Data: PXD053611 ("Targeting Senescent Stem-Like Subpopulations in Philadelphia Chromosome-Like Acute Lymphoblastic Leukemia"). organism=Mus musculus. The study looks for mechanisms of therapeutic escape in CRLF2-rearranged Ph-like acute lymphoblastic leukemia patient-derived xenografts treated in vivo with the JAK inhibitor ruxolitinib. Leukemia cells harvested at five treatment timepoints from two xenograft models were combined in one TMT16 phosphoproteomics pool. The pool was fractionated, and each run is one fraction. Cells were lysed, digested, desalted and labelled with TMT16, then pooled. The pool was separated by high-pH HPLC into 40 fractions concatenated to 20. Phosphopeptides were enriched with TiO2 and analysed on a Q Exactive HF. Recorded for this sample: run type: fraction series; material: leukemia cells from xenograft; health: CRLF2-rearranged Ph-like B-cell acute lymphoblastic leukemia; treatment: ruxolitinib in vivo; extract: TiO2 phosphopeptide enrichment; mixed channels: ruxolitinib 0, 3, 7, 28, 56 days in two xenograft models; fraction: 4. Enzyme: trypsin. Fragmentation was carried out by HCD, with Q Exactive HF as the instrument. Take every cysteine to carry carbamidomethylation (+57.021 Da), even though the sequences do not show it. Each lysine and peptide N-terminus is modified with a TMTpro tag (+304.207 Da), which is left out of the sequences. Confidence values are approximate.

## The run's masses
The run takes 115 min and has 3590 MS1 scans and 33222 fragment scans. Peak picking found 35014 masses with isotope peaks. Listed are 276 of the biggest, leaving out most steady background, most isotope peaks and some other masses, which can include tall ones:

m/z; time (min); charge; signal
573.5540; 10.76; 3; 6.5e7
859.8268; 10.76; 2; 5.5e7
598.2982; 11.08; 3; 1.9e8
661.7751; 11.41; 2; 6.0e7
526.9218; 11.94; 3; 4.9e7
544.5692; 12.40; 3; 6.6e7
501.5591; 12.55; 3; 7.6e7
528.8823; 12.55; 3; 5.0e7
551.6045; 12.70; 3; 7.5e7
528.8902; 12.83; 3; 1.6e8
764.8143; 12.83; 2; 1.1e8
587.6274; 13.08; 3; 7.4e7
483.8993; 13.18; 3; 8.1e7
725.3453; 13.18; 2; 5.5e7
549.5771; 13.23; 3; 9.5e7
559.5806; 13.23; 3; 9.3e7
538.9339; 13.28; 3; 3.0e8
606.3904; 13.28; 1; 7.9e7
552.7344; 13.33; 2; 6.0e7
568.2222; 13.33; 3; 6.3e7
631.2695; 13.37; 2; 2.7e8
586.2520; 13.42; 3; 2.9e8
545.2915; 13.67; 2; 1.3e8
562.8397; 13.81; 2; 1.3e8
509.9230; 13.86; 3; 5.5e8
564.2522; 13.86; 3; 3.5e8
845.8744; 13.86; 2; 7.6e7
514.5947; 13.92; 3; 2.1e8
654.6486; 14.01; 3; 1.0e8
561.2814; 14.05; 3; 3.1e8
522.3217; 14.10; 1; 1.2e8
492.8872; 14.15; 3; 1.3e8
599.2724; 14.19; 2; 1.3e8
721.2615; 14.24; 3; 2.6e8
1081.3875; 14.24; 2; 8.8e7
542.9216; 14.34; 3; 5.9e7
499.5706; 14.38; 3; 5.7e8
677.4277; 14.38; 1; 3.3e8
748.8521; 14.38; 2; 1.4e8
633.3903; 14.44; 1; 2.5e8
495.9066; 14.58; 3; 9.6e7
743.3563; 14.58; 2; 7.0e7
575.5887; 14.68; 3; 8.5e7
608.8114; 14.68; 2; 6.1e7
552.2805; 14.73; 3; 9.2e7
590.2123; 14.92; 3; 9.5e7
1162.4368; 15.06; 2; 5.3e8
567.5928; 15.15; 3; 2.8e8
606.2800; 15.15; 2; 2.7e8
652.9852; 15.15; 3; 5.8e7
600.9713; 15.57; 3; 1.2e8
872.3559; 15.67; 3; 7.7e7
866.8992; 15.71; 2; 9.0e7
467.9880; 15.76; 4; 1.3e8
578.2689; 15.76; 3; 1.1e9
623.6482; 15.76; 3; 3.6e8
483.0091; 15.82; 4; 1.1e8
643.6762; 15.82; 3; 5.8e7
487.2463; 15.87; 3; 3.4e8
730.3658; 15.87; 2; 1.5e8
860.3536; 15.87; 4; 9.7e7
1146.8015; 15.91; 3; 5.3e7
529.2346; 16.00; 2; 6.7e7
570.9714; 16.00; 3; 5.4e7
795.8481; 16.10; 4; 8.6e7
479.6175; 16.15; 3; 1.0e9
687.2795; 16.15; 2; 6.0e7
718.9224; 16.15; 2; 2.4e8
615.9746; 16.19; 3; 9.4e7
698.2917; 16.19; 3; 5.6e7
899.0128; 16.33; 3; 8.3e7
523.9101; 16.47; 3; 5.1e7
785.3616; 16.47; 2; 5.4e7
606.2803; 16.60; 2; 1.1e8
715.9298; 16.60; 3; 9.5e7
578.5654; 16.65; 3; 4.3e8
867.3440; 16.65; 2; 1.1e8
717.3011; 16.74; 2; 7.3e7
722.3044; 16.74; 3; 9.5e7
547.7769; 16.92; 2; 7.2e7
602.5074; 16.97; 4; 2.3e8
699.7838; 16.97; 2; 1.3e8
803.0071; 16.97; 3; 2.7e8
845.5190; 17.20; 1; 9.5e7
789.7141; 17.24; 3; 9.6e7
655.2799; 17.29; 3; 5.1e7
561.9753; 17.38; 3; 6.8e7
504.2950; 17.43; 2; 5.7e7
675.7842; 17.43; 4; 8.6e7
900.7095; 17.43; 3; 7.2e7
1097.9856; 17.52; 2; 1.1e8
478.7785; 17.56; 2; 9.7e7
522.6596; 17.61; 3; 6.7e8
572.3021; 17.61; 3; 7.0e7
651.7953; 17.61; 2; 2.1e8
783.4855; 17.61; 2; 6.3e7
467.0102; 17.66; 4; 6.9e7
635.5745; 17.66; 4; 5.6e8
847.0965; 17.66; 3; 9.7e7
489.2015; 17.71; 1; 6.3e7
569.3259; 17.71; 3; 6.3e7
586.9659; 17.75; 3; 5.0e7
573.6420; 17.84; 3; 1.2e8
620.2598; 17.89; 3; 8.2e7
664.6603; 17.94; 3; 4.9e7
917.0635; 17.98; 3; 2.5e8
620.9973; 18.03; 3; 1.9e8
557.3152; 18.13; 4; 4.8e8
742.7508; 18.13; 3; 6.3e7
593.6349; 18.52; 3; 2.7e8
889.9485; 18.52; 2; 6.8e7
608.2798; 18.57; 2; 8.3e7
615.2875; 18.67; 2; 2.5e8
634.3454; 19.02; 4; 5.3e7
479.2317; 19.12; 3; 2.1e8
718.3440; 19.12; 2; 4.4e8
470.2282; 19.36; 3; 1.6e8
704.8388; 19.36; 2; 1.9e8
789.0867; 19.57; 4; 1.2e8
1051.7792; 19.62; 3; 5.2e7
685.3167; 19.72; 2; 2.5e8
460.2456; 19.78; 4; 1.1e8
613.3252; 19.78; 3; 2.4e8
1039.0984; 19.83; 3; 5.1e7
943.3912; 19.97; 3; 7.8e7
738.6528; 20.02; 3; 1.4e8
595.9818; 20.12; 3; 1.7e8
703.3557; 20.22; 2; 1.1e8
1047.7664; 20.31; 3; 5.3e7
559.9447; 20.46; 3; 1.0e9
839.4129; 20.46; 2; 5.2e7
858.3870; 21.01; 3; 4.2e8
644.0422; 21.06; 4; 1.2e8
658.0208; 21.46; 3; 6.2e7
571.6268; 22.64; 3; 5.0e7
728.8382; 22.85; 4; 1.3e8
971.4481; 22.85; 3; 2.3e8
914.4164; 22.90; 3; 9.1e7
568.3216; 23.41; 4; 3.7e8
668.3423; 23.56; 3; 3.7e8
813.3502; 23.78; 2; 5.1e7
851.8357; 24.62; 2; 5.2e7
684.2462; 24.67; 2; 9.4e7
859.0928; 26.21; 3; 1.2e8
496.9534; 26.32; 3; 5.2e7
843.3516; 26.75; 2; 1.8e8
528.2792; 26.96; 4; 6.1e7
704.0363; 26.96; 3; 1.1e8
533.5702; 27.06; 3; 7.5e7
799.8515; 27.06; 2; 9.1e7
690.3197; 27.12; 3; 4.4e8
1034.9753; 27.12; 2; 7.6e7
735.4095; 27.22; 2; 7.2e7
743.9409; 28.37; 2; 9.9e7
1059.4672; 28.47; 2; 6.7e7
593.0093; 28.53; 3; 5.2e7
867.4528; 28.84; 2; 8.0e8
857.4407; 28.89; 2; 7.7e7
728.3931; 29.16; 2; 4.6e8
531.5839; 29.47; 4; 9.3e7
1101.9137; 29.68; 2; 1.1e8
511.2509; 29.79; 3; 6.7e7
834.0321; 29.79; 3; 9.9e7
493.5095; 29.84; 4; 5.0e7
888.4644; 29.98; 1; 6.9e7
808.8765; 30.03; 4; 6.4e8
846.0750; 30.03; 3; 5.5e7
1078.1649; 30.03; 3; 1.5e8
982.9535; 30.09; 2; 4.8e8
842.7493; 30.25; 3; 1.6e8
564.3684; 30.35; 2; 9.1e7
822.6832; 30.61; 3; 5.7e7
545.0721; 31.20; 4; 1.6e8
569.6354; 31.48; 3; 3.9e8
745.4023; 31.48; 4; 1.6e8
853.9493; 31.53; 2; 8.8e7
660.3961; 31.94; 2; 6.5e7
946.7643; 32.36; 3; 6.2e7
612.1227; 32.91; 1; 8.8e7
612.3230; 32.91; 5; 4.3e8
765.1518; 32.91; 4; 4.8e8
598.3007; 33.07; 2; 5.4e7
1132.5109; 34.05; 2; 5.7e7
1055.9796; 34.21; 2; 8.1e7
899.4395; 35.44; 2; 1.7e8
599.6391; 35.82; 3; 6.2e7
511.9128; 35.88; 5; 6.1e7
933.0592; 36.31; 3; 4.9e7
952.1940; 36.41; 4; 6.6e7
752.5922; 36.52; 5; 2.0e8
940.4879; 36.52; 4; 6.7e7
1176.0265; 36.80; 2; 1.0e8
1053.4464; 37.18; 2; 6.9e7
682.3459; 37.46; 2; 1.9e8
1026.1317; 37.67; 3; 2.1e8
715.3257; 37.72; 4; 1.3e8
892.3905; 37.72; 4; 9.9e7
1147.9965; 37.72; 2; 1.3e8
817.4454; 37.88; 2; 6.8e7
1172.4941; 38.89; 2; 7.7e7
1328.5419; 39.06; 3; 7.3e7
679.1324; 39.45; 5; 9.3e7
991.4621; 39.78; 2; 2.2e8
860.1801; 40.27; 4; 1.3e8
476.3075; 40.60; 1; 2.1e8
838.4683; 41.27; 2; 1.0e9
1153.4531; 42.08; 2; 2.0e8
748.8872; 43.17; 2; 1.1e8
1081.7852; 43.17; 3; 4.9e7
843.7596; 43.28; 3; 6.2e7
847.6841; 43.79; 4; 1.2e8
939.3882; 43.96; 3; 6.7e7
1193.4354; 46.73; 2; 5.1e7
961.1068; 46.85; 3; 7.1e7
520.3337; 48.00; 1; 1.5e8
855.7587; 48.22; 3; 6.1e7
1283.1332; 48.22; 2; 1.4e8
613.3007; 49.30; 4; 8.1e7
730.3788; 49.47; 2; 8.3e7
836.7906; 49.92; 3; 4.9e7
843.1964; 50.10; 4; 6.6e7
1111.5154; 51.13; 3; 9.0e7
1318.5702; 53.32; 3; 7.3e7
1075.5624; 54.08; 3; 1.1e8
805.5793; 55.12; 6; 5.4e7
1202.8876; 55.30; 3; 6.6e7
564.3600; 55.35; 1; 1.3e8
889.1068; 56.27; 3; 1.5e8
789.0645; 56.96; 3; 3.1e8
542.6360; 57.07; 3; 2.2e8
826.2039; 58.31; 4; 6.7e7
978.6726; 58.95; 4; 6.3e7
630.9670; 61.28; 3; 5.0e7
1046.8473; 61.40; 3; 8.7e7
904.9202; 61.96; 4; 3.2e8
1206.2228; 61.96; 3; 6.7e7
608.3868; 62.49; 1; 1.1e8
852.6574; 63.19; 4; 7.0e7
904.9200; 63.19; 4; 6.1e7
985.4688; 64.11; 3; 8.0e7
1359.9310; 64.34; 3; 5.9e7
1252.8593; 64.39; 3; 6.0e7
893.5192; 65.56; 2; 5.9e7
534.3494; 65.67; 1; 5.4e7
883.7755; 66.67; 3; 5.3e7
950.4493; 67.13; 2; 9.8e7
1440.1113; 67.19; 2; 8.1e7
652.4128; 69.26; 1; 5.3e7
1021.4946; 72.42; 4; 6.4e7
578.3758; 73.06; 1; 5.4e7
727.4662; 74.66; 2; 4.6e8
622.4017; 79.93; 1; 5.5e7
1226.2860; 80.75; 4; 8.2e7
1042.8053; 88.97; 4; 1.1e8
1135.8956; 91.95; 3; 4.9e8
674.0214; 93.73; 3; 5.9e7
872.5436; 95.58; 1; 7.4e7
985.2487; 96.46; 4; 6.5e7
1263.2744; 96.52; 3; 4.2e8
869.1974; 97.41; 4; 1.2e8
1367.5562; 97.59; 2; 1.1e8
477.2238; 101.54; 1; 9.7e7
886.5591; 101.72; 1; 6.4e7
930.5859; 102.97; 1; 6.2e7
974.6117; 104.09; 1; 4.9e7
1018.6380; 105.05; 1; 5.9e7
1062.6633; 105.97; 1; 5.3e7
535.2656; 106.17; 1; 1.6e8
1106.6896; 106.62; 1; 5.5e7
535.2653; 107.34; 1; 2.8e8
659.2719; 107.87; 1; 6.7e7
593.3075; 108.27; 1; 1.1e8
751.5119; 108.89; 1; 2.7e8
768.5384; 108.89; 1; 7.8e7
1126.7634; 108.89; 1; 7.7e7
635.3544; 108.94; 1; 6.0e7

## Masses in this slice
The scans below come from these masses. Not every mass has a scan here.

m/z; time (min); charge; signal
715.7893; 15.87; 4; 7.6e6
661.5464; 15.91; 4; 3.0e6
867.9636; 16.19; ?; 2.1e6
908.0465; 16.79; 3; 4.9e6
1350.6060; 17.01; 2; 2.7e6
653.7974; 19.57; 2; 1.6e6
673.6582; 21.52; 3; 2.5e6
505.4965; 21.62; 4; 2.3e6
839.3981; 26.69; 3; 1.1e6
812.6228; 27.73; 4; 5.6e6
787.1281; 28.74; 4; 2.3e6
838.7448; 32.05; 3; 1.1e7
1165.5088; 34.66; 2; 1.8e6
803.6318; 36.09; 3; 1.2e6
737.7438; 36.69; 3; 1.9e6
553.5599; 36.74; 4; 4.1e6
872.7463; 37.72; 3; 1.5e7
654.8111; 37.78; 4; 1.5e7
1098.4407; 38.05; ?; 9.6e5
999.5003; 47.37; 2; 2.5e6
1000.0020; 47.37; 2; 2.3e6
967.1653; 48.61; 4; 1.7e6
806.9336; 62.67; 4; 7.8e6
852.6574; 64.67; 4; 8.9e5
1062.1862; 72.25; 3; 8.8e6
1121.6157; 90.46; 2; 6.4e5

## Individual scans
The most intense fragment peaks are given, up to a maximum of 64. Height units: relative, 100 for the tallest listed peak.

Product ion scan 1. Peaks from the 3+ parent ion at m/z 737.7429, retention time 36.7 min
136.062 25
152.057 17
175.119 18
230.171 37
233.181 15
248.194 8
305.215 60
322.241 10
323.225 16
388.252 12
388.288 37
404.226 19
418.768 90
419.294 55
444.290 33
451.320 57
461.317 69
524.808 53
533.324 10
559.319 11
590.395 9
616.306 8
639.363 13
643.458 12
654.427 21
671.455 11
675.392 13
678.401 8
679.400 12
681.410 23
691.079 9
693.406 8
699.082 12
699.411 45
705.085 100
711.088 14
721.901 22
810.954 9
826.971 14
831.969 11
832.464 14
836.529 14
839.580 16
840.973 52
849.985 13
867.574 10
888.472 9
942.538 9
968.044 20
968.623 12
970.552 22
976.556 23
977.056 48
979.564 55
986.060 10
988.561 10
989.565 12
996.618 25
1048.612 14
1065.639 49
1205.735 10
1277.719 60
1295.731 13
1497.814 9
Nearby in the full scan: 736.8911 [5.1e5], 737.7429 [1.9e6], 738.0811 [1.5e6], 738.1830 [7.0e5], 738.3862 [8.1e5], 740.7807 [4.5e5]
Annotation:
ion	m/z
y1 +K	451.320
y4 +TQR	836.529
y4++	418.768
y6 +PD	1048.612
y6++	524.808
b1 +R	461.317
b3 +PL	671.455
b5 +PV	867.574
b6 +E	996.618
y2-NH3	590.395
y7-H3PO4++	559.319
y10-H3PO4++	721.901
y12-H3PO4++	826.971
b3-NH3	654.427
b7-H3PO4	1065.639
b7-H3PO4++	533.324
b9-H3PO4	1277.719
b9-H3PO4++	639.363
b12-H3PO4++	831.969
a3	643.458
a5	839.580
a6	968.623
p-H3PO4+++	705.085
cleaved tag	305.215
b12-H3PO4++ isotope	832.464
Assignment: RPLPVES[+79.9663]PDTQRK, secure

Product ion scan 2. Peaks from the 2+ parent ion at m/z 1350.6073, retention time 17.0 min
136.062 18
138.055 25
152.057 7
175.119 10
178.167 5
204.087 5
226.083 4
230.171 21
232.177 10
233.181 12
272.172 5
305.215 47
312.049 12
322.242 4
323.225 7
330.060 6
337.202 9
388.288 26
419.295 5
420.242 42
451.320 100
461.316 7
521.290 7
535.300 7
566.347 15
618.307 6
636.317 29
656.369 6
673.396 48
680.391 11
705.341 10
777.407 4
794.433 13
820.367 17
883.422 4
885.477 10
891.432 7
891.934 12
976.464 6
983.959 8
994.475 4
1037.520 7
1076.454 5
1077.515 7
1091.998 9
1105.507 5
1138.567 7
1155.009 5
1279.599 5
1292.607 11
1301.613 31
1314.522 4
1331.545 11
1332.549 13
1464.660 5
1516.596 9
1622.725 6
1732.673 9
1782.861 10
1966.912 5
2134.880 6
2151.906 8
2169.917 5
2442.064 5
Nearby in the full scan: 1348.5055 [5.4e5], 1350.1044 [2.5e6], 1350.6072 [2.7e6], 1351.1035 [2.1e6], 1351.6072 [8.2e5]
Annotation:
ion	m/z
y1 +K	451.320
y2 +D	566.347
y3 +N	680.391
y4 +N	794.433
y7 +GGE	1037.520
y8 +T	1138.567
y14++	891.432
b1 +D	420.242
b2 +T	521.290
b3 +D	636.317
b9	1331.545
y4-NH3	777.407
b3-H2O	618.307
b4-H3PO4	705.341
b5-H3PO4	820.367
b6-H3PO4	976.464
b7-H3PO4	1105.507
b9-NH3	1314.522
cleaved tag	305.215
y14++ isotope	891.934
b9 isotope	1332.549
Assignment: DTDS[+79.9663]DREAGTETGGENNDK at M+1, secure

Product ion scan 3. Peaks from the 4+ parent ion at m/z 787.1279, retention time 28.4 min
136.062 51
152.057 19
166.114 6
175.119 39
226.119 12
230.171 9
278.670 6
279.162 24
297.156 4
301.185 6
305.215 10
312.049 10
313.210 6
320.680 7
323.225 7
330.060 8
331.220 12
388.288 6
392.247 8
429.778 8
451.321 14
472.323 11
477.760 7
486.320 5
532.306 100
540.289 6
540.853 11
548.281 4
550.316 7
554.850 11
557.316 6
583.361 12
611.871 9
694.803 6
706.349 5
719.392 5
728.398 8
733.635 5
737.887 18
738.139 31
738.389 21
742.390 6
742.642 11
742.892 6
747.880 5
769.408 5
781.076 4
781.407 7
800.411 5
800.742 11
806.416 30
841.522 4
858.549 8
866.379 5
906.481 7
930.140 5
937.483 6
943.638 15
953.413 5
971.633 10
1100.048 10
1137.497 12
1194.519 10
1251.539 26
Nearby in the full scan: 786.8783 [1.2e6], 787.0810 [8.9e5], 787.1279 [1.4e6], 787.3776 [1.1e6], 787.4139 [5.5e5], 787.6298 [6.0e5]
Annotation:
ion	m/z
y1 +R	175.119
b5	858.549
b5++	429.778
b6 +L	971.633
b6++	486.320
b7++ +H	554.850
b8++ +G	583.361
b9++ +G	611.871
b15++	906.481
b20+++	781.076
b5-NH3	841.522
a6	943.638
cleaved tag	305.215
b20+++ isotope	781.407
Assignment: RVLGQLHGGPSSCSATGTNRS[+79.9663]DQYGR, outside chance or RVLGQLHGGPSSCSATGT[+79.9663]NRSDQYGR, outside chance or RVLGQLHGGPSSCSATGTNRSDQY[+79.9663]GR, outside chance or RVLGQLHGGPSSCSAT[+79.9663]GTNRSDQYGR, outside chance
Positional isomers that this scan does not fully resolve.

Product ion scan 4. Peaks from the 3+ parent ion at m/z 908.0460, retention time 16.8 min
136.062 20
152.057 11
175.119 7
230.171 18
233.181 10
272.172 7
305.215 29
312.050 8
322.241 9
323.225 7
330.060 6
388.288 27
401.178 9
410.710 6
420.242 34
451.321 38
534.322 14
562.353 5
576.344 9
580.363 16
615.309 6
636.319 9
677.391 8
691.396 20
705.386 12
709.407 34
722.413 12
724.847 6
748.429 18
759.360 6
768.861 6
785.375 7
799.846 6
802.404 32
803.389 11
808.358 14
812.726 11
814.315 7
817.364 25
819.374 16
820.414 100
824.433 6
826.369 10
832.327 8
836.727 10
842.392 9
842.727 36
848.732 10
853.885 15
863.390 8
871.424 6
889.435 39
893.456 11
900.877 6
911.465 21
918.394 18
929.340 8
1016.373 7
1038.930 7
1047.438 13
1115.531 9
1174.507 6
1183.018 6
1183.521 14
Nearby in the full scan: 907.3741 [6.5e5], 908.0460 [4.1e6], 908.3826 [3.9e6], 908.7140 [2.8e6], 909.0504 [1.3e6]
Annotation:
ion	m/z
y1 +K	451.321
y2 +E	580.363
y3 +E	709.407
y4 +D	824.433
b1 +D	420.242
b2 +R	576.344
b3 +E	705.386
b4 +D	820.414
b4++	410.710
y2-H2O	562.353
y3-H2O	691.396
y5-H3PO4	893.456
y11-H3PO4++	819.374
b4-H2O	802.404
b4-NH3	803.389
b5-H3PO4	889.435
b7-H3PO4	1115.531
b8-H3PO4++	636.319
b11-H3PO4++	817.364
a3	677.391
RED internal	401.178
cleaved tag	305.215
Assignment: DREDS[+79.9663]PERCSDS[+79.9663]DEEK, uncertain or DREDS[+79.9663]PERCS[+79.9663]DSDEEK, outside chance
Positional isomers that this scan does not fully resolve.

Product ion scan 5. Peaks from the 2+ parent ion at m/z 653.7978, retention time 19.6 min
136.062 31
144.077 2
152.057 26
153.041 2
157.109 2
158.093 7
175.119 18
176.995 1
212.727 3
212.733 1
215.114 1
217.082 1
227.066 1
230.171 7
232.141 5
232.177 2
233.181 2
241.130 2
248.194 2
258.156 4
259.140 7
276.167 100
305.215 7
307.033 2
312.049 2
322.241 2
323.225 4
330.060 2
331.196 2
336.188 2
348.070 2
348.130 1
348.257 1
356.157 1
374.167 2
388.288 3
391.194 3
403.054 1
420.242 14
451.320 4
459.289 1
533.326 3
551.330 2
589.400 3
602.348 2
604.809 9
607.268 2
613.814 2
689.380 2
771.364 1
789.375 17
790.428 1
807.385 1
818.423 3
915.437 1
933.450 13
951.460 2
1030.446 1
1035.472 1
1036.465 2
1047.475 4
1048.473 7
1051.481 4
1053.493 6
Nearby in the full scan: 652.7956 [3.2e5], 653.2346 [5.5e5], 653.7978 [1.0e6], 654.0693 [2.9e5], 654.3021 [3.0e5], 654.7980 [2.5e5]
Annotation:
ion	m/z
y1 +R	175.119
y2 +T	276.167
y3 +D	391.194
y5 +SE	607.268
b1 +D	420.242
b2 +L	533.326
y1-H2O	157.109
y1-NH3	158.093
y2-H2O	258.156
y2-NH3	259.140
y3-NH3	374.167
y7-H3PO4	789.375
b3-H3PO4	602.348
b4-H3PO4	689.380
b5-H3PO4	818.423
b6-H3PO4	933.450
p-H3PO4++	604.809
SE internal	217.082
cleaved tag	305.215
Assignment: DLS[+79.9663]SEDTR, secure

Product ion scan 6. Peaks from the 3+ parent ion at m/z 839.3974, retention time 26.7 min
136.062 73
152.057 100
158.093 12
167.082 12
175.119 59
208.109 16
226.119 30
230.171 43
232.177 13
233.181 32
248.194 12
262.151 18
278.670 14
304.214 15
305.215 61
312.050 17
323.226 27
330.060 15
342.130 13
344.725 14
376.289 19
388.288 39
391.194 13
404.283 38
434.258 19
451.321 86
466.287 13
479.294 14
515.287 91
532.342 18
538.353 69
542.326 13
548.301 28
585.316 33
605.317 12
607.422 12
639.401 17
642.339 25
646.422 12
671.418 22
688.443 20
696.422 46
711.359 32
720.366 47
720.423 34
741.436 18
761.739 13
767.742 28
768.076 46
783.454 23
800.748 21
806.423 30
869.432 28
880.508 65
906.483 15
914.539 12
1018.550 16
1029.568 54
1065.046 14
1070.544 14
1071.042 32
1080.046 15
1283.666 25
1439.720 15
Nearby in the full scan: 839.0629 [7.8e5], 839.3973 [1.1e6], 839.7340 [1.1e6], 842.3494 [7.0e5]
Annotation:
ion	m/z
y1 +K	451.321
y2 +S	538.353
y3 +T	639.401
y4 +G	696.422
y5 +S	783.454
y6 +P	880.508
b1 +V	404.283
b2 +Q	532.342
b3 +R	688.443
b3++	344.725
b5 +PE	914.539
b6 +D	1029.568
b6++	515.287
b3-NH3	671.418
b8-H3PO4++	585.316
b10-H3PO4	1283.666
b10-H3PO4++	642.339
a1	376.289
PED internal	342.130
cleaved tag	305.215
Assignment: VQRPEDAS[+79.9663]GGSS[+79.9663]PSGTSK at M+1, probable or VQRPEDAS[+79.9663]GGS[+79.9663]SPSGTSK at M+1, outside chance
Positional isomers that this scan does not fully resolve.

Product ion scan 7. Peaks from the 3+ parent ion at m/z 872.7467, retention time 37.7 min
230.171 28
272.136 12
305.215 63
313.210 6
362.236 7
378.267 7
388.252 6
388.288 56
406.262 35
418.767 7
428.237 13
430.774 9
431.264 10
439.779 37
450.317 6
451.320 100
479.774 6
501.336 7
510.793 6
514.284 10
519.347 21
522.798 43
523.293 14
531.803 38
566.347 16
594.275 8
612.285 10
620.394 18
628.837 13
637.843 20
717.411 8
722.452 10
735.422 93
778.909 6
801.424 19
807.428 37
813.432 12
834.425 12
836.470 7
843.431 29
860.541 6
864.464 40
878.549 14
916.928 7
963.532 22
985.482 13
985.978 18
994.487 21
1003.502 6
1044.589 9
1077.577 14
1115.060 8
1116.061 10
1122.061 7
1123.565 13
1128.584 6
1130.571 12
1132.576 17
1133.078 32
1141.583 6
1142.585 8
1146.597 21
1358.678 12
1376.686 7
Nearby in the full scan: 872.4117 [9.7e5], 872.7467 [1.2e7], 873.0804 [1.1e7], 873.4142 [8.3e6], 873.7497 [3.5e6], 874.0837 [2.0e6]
Annotation:
ion	m/z
y1 +K	451.320
y2 +D	566.347
y3 +R	722.452
y4 +R	878.549
y4++	439.779
b1 +T	406.262
b2 +L	519.347
b3 +T	620.394
b4 +D	735.422
b5 +E	864.464
b6 +V	963.532
b7 +N	1077.577
y4-H2O	860.541
y4-H2O++	430.774
y4-NH3++	431.264
y6-H3PO4++	531.803
y8-H3PO4++	637.843
b2-H2O	501.336
b4-H2O	717.411
b8-H3PO4	1146.597
b10-H3PO4	1358.678
a1	378.267
a5	836.470
DR internal	272.136
RR internal	313.210
DRR internal	428.237
cleaved tag	305.215
Assignment: TLTDEVNS[+79.9663]PDS[+79.9663]DRRDK, secure

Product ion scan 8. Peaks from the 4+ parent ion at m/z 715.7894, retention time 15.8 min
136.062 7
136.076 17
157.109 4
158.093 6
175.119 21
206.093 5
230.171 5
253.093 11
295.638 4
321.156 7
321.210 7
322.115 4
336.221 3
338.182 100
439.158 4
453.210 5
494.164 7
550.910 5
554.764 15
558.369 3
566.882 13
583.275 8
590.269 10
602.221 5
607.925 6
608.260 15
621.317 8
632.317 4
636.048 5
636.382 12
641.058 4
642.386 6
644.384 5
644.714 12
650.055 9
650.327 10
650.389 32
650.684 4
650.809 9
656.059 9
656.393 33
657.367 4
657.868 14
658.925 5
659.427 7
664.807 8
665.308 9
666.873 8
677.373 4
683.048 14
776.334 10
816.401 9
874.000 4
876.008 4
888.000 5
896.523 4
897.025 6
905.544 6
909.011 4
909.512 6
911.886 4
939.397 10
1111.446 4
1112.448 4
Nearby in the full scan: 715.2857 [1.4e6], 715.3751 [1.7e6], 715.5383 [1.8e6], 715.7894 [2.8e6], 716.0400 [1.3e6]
Annotation:
ion	m/z
y1 +R	175.119
y2 +Y	338.182
y3 +D	453.210
y4 +H	590.269
y4++	295.638
y6 +GE	776.334
y7 +Y	939.397
y9 +GD	1111.446
b3 +NSD	621.317
b7++	554.764
b8++ +G	583.275
b9++ +Y	664.807
y1-H2O	157.109
y1-NH3	158.093
y2-NH3	321.156
GEHD internal	439.158
immonium Y	136.076
b9++ isotope	665.308
y9 isotope	1112.448
Assignment: NSDRSEDGYHS[+79.9663]DGDYGEHDYR at M+2, probable or NSDRSEDGY[+79.9663]HSDGDYGEHDYR at M+2, outside chance
Positional isomers that this scan does not fully resolve.

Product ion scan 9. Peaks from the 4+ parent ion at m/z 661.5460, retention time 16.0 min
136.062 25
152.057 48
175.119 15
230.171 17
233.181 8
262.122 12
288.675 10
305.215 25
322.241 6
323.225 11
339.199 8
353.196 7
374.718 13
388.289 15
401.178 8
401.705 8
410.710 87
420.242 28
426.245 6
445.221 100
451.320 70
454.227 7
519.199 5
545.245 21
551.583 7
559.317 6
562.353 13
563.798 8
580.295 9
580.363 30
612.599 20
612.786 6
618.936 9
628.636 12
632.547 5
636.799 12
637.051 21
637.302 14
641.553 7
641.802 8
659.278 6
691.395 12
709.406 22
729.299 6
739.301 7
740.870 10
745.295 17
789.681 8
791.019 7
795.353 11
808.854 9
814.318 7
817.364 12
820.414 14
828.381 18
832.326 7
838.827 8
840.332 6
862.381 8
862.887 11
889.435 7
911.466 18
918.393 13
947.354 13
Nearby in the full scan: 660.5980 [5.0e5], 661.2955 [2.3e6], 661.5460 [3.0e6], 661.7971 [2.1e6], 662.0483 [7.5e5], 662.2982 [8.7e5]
Annotation:
ion	m/z
y1 +K	451.320
y2 +E	580.363
y3 +E	709.406
y5 +SD	911.466
y11++	828.381
b1 +D	420.242
b2++ +R	288.675
b3++ +E	353.196
b4 +D	820.414
b4++	410.710
y2-H2O	562.353
y3-H2O	691.395
y12-H3PO4++	862.887
b2-NH3	559.317
b4-H2O++	401.705
b5-H3PO4	889.435
b5-H3PO4++	445.221
b11-H3PO4++	817.364
b13-H3PO4++	918.393
p-H3PO4++++	636.799
RED internal	401.178
RCSD internal	519.199
PERCSD internal	745.295
cleaved tag	305.215
p-H3PO4++++ isotope	637.051
p-H3PO4++++ 2nd isotope	637.302
Assignment: DREDS[+79.9663]PERCSDSDEEK at M+1, secure

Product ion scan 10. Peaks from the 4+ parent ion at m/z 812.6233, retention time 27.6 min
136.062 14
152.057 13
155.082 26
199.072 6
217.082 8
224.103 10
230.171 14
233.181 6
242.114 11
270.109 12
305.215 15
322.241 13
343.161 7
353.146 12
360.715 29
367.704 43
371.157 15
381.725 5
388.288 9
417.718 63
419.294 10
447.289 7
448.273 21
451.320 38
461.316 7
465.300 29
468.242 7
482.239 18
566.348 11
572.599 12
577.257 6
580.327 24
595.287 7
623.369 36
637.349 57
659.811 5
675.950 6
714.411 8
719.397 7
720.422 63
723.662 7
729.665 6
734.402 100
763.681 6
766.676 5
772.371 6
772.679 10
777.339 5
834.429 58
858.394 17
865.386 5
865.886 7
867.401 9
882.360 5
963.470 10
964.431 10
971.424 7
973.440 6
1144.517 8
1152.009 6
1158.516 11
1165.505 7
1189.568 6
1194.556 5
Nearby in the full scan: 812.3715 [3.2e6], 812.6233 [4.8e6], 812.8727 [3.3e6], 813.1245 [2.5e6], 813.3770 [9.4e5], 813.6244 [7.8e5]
Annotation: no assignments
Assignment: unknown

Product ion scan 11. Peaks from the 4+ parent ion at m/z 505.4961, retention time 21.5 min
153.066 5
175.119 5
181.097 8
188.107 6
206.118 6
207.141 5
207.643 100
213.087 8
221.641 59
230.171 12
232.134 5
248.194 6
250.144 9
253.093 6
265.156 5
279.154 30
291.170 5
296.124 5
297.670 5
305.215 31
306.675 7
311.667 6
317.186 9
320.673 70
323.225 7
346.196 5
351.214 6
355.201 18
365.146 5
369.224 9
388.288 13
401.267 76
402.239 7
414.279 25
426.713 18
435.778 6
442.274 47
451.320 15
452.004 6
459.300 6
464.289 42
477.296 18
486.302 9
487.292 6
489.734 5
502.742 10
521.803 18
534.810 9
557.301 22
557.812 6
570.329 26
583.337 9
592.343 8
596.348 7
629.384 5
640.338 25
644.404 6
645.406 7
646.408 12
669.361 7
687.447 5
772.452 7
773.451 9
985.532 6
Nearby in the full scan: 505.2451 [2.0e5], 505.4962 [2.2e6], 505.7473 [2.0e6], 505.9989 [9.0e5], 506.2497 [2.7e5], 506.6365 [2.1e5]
Annotation:
ion	m/z
y1 +K	451.320
y4++ +PPR	401.267
b1 +H	442.274
b1++	221.641
b2 +D	557.301
b2++	279.154
y3-NH3	687.447
y5-H3PO4++	435.778
y6-H3PO4++	486.302
y8-H3PO4++	592.343
b3-H3PO4	640.338
b3-H3PO4++	320.673
b5-H3PO4++	426.713
a1	414.279
PD internal	213.087
PPR internal	351.214
cleaved tag	305.215
Assignment: HDT[+79.9663]PDTS[+79.9663]PPRK, probable

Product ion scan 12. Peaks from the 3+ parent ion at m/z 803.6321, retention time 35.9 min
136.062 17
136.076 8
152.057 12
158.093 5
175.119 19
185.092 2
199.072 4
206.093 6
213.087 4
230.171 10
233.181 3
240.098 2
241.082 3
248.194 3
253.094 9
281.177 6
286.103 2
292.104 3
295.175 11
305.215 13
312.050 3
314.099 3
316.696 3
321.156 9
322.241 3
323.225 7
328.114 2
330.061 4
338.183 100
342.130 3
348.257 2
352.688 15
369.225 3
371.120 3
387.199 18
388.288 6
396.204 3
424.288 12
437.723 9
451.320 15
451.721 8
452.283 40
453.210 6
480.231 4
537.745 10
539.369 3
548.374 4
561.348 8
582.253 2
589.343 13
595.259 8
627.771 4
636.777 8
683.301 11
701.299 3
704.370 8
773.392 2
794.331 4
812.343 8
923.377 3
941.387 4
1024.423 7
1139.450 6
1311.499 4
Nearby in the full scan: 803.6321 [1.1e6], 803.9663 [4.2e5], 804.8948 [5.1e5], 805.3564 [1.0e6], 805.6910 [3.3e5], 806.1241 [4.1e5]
Annotation:
ion	m/z
y1 +R	175.119
y2 +Y	338.183
y3 +D	453.210
y4 +E	582.253
y5 +T	683.301
y6 +E	812.343
y7 +E	941.387
b1 +F	452.283
b2 +H	589.343
b2++	295.175
b3 +D	704.370
b3++	352.688
y1-NH3	158.093
y2-NH3	321.156
y6-H2O	794.331
y7-H2O	923.377
y8-H3PO4	1024.423
y9-H3PO4	1139.450
y11-H3PO4	1311.499
b4-H3PO4	773.392
b4-H3PO4++	387.199
b5-H3PO4++	451.721
b6-H3PO4++	480.231
b7-H3PO4++	537.745
b8-H3PO4++	595.259
a1	424.288
a2	561.348
HD internal	253.094
immonium Y	136.076
cleaved tag	305.215
Assignment: FHDS[+79.9663]EGDDT[+79.9663]EETEDYR, secure

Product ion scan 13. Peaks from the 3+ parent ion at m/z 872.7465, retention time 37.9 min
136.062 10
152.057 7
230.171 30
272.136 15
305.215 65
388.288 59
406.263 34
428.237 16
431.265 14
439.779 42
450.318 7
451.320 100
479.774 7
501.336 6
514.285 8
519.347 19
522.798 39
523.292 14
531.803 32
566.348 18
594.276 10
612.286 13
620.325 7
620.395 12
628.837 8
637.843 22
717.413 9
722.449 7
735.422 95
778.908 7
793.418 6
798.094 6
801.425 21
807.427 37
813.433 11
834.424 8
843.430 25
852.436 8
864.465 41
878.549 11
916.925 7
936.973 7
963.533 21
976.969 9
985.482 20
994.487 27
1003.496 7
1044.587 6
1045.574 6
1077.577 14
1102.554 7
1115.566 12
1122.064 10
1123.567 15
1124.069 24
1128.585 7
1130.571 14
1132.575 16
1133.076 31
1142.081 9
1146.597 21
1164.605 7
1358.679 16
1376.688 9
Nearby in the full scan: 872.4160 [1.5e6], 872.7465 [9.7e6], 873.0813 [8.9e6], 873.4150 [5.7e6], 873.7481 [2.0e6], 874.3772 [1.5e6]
Same precursor as scan 7 and at about the same time. Recurring here: scan 7's b5, b6, b7, y1, y2, y3, y4 and y4++.
Annotation:
ion	m/z
y1 +K	451.320
y2 +D	566.348
y3 +R	722.449
y4 +R	878.549
y4++	439.779
b1 +T	406.263
b2 +L	519.347
b3 +T	620.395
b4 +D	735.422
b5 +E	864.465
b6 +V	963.533
b7 +N	1077.577
y4-NH3++	431.265
y6-H3PO4++	531.803
y8-H3PO4++	637.843
b2-H2O	501.336
b4-H2O	717.413
b8-H3PO4	1146.597
b10-H3PO4	1358.679
DR internal	272.136
DRR internal	428.237
cleaved tag	305.215
Assignment: TLTDEVNS[+79.9663]PDS[+79.9663]DRRDK, secure

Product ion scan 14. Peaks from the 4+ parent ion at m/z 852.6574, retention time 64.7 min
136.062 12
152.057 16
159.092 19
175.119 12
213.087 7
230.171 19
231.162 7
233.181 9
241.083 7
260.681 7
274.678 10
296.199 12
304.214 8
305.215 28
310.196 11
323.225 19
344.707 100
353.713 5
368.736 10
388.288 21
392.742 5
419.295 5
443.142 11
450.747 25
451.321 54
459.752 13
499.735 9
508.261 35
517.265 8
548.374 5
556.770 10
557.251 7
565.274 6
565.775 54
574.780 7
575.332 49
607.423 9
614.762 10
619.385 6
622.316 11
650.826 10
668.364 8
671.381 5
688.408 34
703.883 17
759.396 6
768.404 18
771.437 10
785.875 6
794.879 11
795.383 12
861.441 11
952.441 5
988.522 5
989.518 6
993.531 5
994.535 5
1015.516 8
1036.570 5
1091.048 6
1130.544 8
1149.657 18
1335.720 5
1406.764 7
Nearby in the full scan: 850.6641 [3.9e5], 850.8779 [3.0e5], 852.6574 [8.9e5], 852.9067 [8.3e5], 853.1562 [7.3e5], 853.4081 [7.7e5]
Annotation:
ion	m/z
y1 +K	451.321
y2 +R	607.423
y2++	304.214
y3++ +E	368.736
y6 +GNE	1036.570
y7 +L	1149.657
y7++	575.332
y9 +AD	1335.720
y9++	668.364
y10 +A	1406.764
y10++	703.883
y11++ +E	768.404
y12++ +W	861.441
b1++ +R	231.162
b2++ +S	274.678
b3 +A	619.385
b3++	310.196
b6++ +S[+79.9663]PD	499.735
b7++ +D	557.251
b8++ +D	614.762
y11-H2O++	759.396
b4-H3PO4	688.408
b4-H3PO4++	344.707
b6-H3PO4++	450.747
b7-H3PO4	1015.516
b7-H3PO4++	508.261
b8-H3PO4	1130.544
b8-H3PO4++	565.775
b9-H3PO4++	622.316
b10-H3PO4++	650.826
b13-H3PO4++	794.879
b15-H3PO4++	952.441
PD internal	213.087
PDDD internal	443.142
immonium W	159.092
cleaved tag	305.215
b13-H3PO4++ isotope	795.383
Assignment: RSAS[+79.9663]PDDDLGSSNWEAADLGNEERK, secure

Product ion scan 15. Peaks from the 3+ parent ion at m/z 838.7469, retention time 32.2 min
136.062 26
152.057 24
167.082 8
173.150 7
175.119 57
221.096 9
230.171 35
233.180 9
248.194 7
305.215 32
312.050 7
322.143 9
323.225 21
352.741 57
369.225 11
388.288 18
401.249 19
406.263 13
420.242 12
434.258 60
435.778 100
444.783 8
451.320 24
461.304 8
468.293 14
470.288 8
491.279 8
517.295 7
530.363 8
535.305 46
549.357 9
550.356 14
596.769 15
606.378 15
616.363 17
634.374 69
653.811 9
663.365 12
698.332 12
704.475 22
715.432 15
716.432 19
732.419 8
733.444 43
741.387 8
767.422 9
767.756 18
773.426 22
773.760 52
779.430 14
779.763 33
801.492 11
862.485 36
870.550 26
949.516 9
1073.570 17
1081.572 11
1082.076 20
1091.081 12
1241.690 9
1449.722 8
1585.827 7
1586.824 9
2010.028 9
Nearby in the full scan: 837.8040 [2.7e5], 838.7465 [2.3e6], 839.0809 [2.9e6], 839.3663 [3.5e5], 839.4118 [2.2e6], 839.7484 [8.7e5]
Annotation:
ion	m/z
y1 +R	175.119
y3 +PK	704.475
y3++	352.741
b1 +E	434.258
b2 +T	535.305
b3 +V	634.374
b4 +V	733.444
b5 +E	862.485
b6 +S	949.516
y5-H3PO4	870.550
y5-H3PO4++	435.778
b2-H2O	517.295
b3-H2O	616.363
b4-H2O	715.432
a1	406.263
a3	606.378
PK internal	530.363
cleaved tag	305.215
Assignment: ETVVESQSSQS[+79.9663]PS[+79.9663]PKR, favoured or ETVVESQS[+79.9663]SQSPS[+79.9663]PKR, outside chance or ETVVESQSS[+79.9663]QSPS[+79.9663]PKR, outside chance
Positional isomers that this scan does not fully resolve.

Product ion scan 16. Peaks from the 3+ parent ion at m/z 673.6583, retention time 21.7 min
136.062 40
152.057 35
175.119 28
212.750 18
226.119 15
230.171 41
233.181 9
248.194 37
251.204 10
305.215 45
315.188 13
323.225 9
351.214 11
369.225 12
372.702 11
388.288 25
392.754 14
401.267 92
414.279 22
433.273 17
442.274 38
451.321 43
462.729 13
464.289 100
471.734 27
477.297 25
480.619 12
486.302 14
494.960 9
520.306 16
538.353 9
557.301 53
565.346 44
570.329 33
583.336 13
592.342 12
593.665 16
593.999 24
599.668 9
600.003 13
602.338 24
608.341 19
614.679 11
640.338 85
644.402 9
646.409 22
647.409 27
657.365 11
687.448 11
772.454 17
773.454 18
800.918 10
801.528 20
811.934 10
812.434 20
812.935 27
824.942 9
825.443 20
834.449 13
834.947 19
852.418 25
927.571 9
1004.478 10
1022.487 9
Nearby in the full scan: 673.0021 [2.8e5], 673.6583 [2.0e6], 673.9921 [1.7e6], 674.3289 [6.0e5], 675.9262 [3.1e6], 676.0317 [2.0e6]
Same neutral mass as scan 11, at another charge and at about the same time. Recurring here: that scan's b1, b2, y1 and y4++.
Annotation:
ion	m/z
y1 +K	451.321
y4 +PPR	801.528
y4++	401.267
b1 +H	442.274
b2 +D	557.301
y3-NH3	687.448
y4-NH3++	392.754
y6-H3PO4++	486.302
y8-H3PO4++	592.342
b3-H3PO4	640.338
b5-H3PO4	852.418
a1	414.279
PPR internal	351.214
cleaved tag	305.215
Assignment: HDT[+79.9663]PDTS[+79.9663]PPRK, favoured or HDT[+79.9663]PDT[+79.9663]SPPRK, outside chance
Positional isomers that this scan does not fully resolve.

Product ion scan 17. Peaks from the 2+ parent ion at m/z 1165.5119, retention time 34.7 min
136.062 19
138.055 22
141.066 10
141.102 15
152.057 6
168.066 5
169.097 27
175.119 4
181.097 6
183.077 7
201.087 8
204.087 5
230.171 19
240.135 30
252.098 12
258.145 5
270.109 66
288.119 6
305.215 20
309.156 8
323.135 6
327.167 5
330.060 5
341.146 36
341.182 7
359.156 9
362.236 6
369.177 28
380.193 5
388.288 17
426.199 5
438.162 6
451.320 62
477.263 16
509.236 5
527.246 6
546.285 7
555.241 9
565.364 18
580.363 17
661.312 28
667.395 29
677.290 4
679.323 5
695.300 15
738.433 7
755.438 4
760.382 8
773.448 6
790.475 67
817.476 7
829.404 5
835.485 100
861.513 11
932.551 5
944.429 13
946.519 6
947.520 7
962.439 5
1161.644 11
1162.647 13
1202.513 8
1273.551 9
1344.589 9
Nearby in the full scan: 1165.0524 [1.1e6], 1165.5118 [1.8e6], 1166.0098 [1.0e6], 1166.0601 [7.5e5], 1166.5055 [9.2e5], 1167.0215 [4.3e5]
Annotation:
ion	m/z
y1 +K	451.320
y2 +N	565.364
y4 +PQ	790.475
y5 +A	861.513
y6 +A	932.551
b1 +G	362.236
b2 +D	477.263
y4-NH3	773.448
b3-H3PO4	546.285
b4-H3PO4	661.312
b5-H3PO4	760.382
AAP internal	240.135
EAAP internal	369.177
cleaved tag	305.215
Assignment: GDS[+79.9663]DVS[+79.9663]DEEAAPQNK, secure

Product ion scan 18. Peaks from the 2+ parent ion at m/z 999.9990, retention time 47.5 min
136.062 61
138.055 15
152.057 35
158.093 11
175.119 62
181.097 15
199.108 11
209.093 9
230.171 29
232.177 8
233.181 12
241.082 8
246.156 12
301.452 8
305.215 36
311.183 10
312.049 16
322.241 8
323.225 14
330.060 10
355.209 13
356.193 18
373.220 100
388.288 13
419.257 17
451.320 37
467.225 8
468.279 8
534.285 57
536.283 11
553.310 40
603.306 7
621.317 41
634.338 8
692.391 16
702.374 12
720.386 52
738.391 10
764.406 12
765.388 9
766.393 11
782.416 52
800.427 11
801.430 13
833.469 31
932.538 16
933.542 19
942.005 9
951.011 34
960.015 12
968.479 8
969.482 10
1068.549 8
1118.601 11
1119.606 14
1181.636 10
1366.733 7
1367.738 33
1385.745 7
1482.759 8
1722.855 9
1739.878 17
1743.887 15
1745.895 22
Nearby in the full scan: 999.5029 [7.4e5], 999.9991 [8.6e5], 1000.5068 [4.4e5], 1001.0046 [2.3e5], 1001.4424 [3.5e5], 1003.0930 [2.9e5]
Annotation:
ion	m/z
y1 +R	175.119
y3 +PT	373.220
b1 +N	419.257
b2 +D	534.285
b3 +S	621.317
b4 +V	720.386
b5 +I	833.469
b6 +V	932.538
b8 +AD	1118.601
y1-NH3	158.093
y3-H2O	355.209
y3-NH3	356.193
y5-H3PO4	553.310
y7-H3PO4	782.416
y9-H3PO4	968.479
y13-H3PO4	1366.733
b3-H2O	603.306
b4-H2O	702.374
a4	692.391
TP-H2O internal	181.097
TP internal	199.108
cleaved tag	305.215
b6 isotope	933.542
y9-H3PO4 isotope	969.482
b8 isotope	1119.606
y13-H3PO4 isotope	1367.738
Assignment: NDSVIVADQTPT[+79.9663]PTR at M+1, probable or NDSVIVADQT[+79.9663]PTPTR at M+1, outside chance
Positional isomers that this scan does not fully resolve.

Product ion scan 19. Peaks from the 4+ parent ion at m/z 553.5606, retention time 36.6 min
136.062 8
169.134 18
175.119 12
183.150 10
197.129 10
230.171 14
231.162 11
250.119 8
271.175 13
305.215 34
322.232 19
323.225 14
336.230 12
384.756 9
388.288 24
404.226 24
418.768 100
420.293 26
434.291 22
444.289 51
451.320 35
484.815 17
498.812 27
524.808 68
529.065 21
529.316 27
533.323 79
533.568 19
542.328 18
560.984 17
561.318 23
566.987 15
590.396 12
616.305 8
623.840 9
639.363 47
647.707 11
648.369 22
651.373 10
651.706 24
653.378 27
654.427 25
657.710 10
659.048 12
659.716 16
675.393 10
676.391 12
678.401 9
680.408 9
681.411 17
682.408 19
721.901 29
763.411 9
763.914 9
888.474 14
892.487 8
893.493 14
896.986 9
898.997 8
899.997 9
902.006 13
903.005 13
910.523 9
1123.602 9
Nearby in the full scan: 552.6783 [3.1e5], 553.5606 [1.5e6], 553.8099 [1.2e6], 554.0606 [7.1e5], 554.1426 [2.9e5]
The same neutral mass as scan 1, in a different charge state and at about the same time. The peaks in common include scan 1's y1, y4++ and y6++.
Annotation:
ion	m/z
y1 +K	451.320
y4++ +TQR	418.768
y6++ +PD	524.808
b1++ +R	231.162
b3++ +PL	336.230
b4++ +P	384.756
b5++ +V	434.291
b6++ +E	498.812
y2-NH3	590.396
y8-H3PO4++	623.840
y10-H3PO4++	721.901
b2-NH3++	271.175
b3-NH3	654.427
b7-H3PO4++	533.323
b9-H3PO4++	639.363
p-H3PO4++++	529.065
PV-CO internal	169.134
PV internal	197.129
cleaved tag	305.215
p-H3PO4++++ isotope	529.316
Assignment: RPLPVES[+79.9663]PDTQRK, secure

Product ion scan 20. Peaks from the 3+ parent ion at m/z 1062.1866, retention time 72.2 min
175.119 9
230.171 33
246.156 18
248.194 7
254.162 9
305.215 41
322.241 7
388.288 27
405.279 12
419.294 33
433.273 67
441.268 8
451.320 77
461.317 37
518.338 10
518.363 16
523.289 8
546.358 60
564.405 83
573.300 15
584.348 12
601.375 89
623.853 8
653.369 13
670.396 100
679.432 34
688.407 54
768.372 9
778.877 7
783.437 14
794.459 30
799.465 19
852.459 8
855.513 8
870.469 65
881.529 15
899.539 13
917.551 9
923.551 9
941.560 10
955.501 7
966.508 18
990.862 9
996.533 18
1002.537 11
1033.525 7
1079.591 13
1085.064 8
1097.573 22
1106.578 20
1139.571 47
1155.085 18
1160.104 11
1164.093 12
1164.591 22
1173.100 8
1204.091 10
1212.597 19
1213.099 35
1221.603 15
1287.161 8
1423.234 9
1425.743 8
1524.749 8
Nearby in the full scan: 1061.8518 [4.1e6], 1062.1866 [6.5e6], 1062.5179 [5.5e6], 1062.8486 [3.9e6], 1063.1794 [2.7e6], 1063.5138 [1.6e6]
Annotation:
ion	m/z
y1 +K	451.320
y2 +L	564.405
y3 +D	679.432
y4 +D	794.459
y6 +GD	966.508
y7 +L	1079.591
b1 +R	461.317
b2 +G	518.338
b3-H2O	601.375
b4-H3PO4	688.407
b4-H2O	768.372
b6-H3PO4	941.560
cleaved tag	305.215
Assignment: RGTS[+79.9663]PRPPEGGLGYS[+79.9663]QLGDDDLK at M+1, uncertain or RGTS[+79.9663]PRPPEGGLGY[+79.9663]SQLGDDDLK at M+1, outside chance
Positional isomers that this scan does not fully resolve.

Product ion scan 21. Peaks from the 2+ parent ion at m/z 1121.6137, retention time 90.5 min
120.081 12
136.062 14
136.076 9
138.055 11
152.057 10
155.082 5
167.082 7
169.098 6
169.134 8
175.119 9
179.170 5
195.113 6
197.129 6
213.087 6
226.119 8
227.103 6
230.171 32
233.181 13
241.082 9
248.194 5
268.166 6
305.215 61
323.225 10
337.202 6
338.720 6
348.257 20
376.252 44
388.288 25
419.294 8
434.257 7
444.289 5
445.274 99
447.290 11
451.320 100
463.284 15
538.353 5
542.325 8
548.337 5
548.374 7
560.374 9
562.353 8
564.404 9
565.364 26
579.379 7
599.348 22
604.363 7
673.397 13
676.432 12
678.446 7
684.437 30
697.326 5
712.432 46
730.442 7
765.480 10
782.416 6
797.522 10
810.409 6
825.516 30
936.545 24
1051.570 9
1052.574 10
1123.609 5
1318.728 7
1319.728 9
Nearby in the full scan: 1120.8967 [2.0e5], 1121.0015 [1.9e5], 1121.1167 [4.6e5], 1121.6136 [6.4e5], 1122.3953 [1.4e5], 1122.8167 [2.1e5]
Annotation:
ion	m/z
y1 +K	451.320
y2 +N	565.364
y3 +L	678.446
y4 +S	765.480
y6 +GN	936.545
b1 +A	376.252
b4 +S[+79.9663]PG	697.326
b5 +L	810.409
y2-NH3	548.337
b2-H3PO4	445.274
b3-H3PO4	542.325
b4-H3PO4	599.348
b5-H3PO4	712.432
b6-H3PO4	825.516
a1	348.257
a5	782.416
PG internal	155.082
PV-CO internal	169.134
PV internal	197.129
PGL internal	268.166
cleaved tag	305.215
Assignment: AS[+79.9663]PGLLPVANGNSLNK at M+2, uncertain

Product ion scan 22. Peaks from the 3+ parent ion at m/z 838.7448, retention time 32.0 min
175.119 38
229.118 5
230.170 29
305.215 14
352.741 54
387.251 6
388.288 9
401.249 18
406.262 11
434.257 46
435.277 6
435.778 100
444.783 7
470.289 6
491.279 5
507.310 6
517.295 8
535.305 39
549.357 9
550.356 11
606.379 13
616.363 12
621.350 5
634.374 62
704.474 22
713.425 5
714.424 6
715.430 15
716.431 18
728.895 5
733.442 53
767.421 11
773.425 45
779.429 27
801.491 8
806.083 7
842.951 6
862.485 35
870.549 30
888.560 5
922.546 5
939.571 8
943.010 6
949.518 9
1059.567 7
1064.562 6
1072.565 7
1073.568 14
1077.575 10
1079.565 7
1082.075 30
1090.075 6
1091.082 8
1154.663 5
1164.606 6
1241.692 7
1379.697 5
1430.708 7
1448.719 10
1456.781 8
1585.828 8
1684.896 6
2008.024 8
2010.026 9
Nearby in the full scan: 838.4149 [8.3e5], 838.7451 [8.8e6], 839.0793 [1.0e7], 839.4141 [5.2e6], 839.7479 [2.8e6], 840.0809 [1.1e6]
Annotation:
ion	m/z
y1 +R	175.119
y3 +PK	704.474
y3++	352.741
b1 +E	434.257
b2 +T	535.305
b3 +V	634.374
b4 +V	733.442
b5 +E	862.485
b6 +S	949.518
b7 +Q	1077.575
b8 +S	1164.606
b10 +SQ	1379.697
y4-H3PO4++	387.251
y5-H3PO4	870.549
y5-H3PO4++	435.778
b2-H2O	517.295
b3-H2O	616.363
b4-H2O	715.430
b7-H2O	1059.567
b11-H3PO4	1448.719
a1	406.262
a2	507.310
a3	606.379
p-H3PO4+++	806.083
VE internal	229.118
cleaved tag	305.215
Assignment: ETVVESQSSQS[+79.9663]PS[+79.9663]PKR, probable

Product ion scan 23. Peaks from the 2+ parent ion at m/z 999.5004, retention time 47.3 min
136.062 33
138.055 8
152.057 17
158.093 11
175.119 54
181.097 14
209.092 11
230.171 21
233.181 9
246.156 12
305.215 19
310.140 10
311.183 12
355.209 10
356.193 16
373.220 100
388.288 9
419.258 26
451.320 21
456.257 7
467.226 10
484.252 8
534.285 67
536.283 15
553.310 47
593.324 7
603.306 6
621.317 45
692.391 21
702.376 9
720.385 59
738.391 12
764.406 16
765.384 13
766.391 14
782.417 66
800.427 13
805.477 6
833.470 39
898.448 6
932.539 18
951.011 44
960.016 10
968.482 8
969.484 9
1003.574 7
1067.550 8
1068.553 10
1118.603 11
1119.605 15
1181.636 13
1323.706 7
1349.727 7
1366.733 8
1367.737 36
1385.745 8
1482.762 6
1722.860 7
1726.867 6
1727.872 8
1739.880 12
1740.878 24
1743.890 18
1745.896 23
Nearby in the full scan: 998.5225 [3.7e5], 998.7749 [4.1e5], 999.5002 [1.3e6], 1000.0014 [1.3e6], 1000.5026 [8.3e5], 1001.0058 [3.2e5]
Annotation:
ion	m/z
y1 +R	175.119
y3 +PT	373.220
b1 +N	419.258
b2 +D	534.285
b3 +S	621.317
b4 +V	720.385
b5 +I	833.470
b6 +V	932.539
b7 +A	1003.574
b8 +D	1118.603
y1-NH3	158.093
y3-H2O	355.209
y3-NH3	356.193
y4-H3PO4	456.257
y5-H3PO4	553.310
y7-H3PO4	782.417
y9-H3PO4	968.482
y10-H3PO4	1067.550
y13-H3PO4	1366.733
b3-H2O	603.306
b4-H2O	702.376
a3	593.324
a4	692.391
a5	805.477
cleaved tag	305.215
y9-H3PO4 isotope	969.484
y10-H3PO4 isotope	1068.553
Assignment: NDSVIVADQTPT[+79.9663]PTR, secure

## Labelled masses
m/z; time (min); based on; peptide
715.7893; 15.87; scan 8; NSDRSEDGYHS[+79.9663]DGDYGEHDYR at M+2 (site uncertain)
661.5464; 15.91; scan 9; DREDS[+79.9663]PERCSDSDEEK at M+1
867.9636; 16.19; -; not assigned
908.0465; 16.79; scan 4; DREDS[+79.9663]PERCSDS[+79.9663]DEEK (site uncertain)
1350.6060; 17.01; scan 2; DTDS[+79.9663]DREAGTETGGENNDK at M+1
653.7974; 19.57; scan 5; DLS[+79.9663]SEDTR
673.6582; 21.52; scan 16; HDT[+79.9663]PDTS[+79.9663]PPRK (site uncertain)
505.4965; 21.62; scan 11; HDT[+79.9663]PDTS[+79.9663]PPRK
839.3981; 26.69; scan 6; VQRPEDAS[+79.9663]GGSS[+79.9663]PSGTSK at M+1 (site uncertain)
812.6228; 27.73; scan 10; not assigned
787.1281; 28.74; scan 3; RVLGQLHGGPSSCSATGTNRS[+79.9663]DQYGR (only a guess)
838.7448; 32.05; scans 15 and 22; ETVVESQSSQS[+79.9663]PS[+79.9663]PKR
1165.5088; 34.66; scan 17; GDS[+79.9663]DVS[+79.9663]DEEAAPQNK
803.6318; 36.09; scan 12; FHDS[+79.9663]EGDDT[+79.9663]EETEDYR
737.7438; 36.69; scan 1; RPLPVES[+79.9663]PDTQRK
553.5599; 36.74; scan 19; RPLPVES[+79.9663]PDTQRK
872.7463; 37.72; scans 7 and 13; TLTDEVNS[+79.9663]PDS[+79.9663]DRRDK
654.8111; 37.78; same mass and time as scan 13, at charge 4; TLTDEVNS[+79.9663]PDS[+79.9663]DRRDK
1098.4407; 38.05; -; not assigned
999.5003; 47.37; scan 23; NDSVIVADQTPT[+79.9663]PTR
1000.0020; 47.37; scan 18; NDSVIVADQTPT[+79.9663]PTR at M+1 (site uncertain)
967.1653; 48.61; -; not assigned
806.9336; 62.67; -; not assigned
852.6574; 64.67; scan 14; RSAS[+79.9663]PDDDLGSSNWEAADLGNEERK
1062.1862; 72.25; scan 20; RGTS[+79.9663]PRPPEGGLGYS[+79.9663]QLGDDDLK at M+1 (uncertain)
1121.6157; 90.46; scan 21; AS[+79.9663]PGLLPVANGNSLNK at M+2 (uncertain)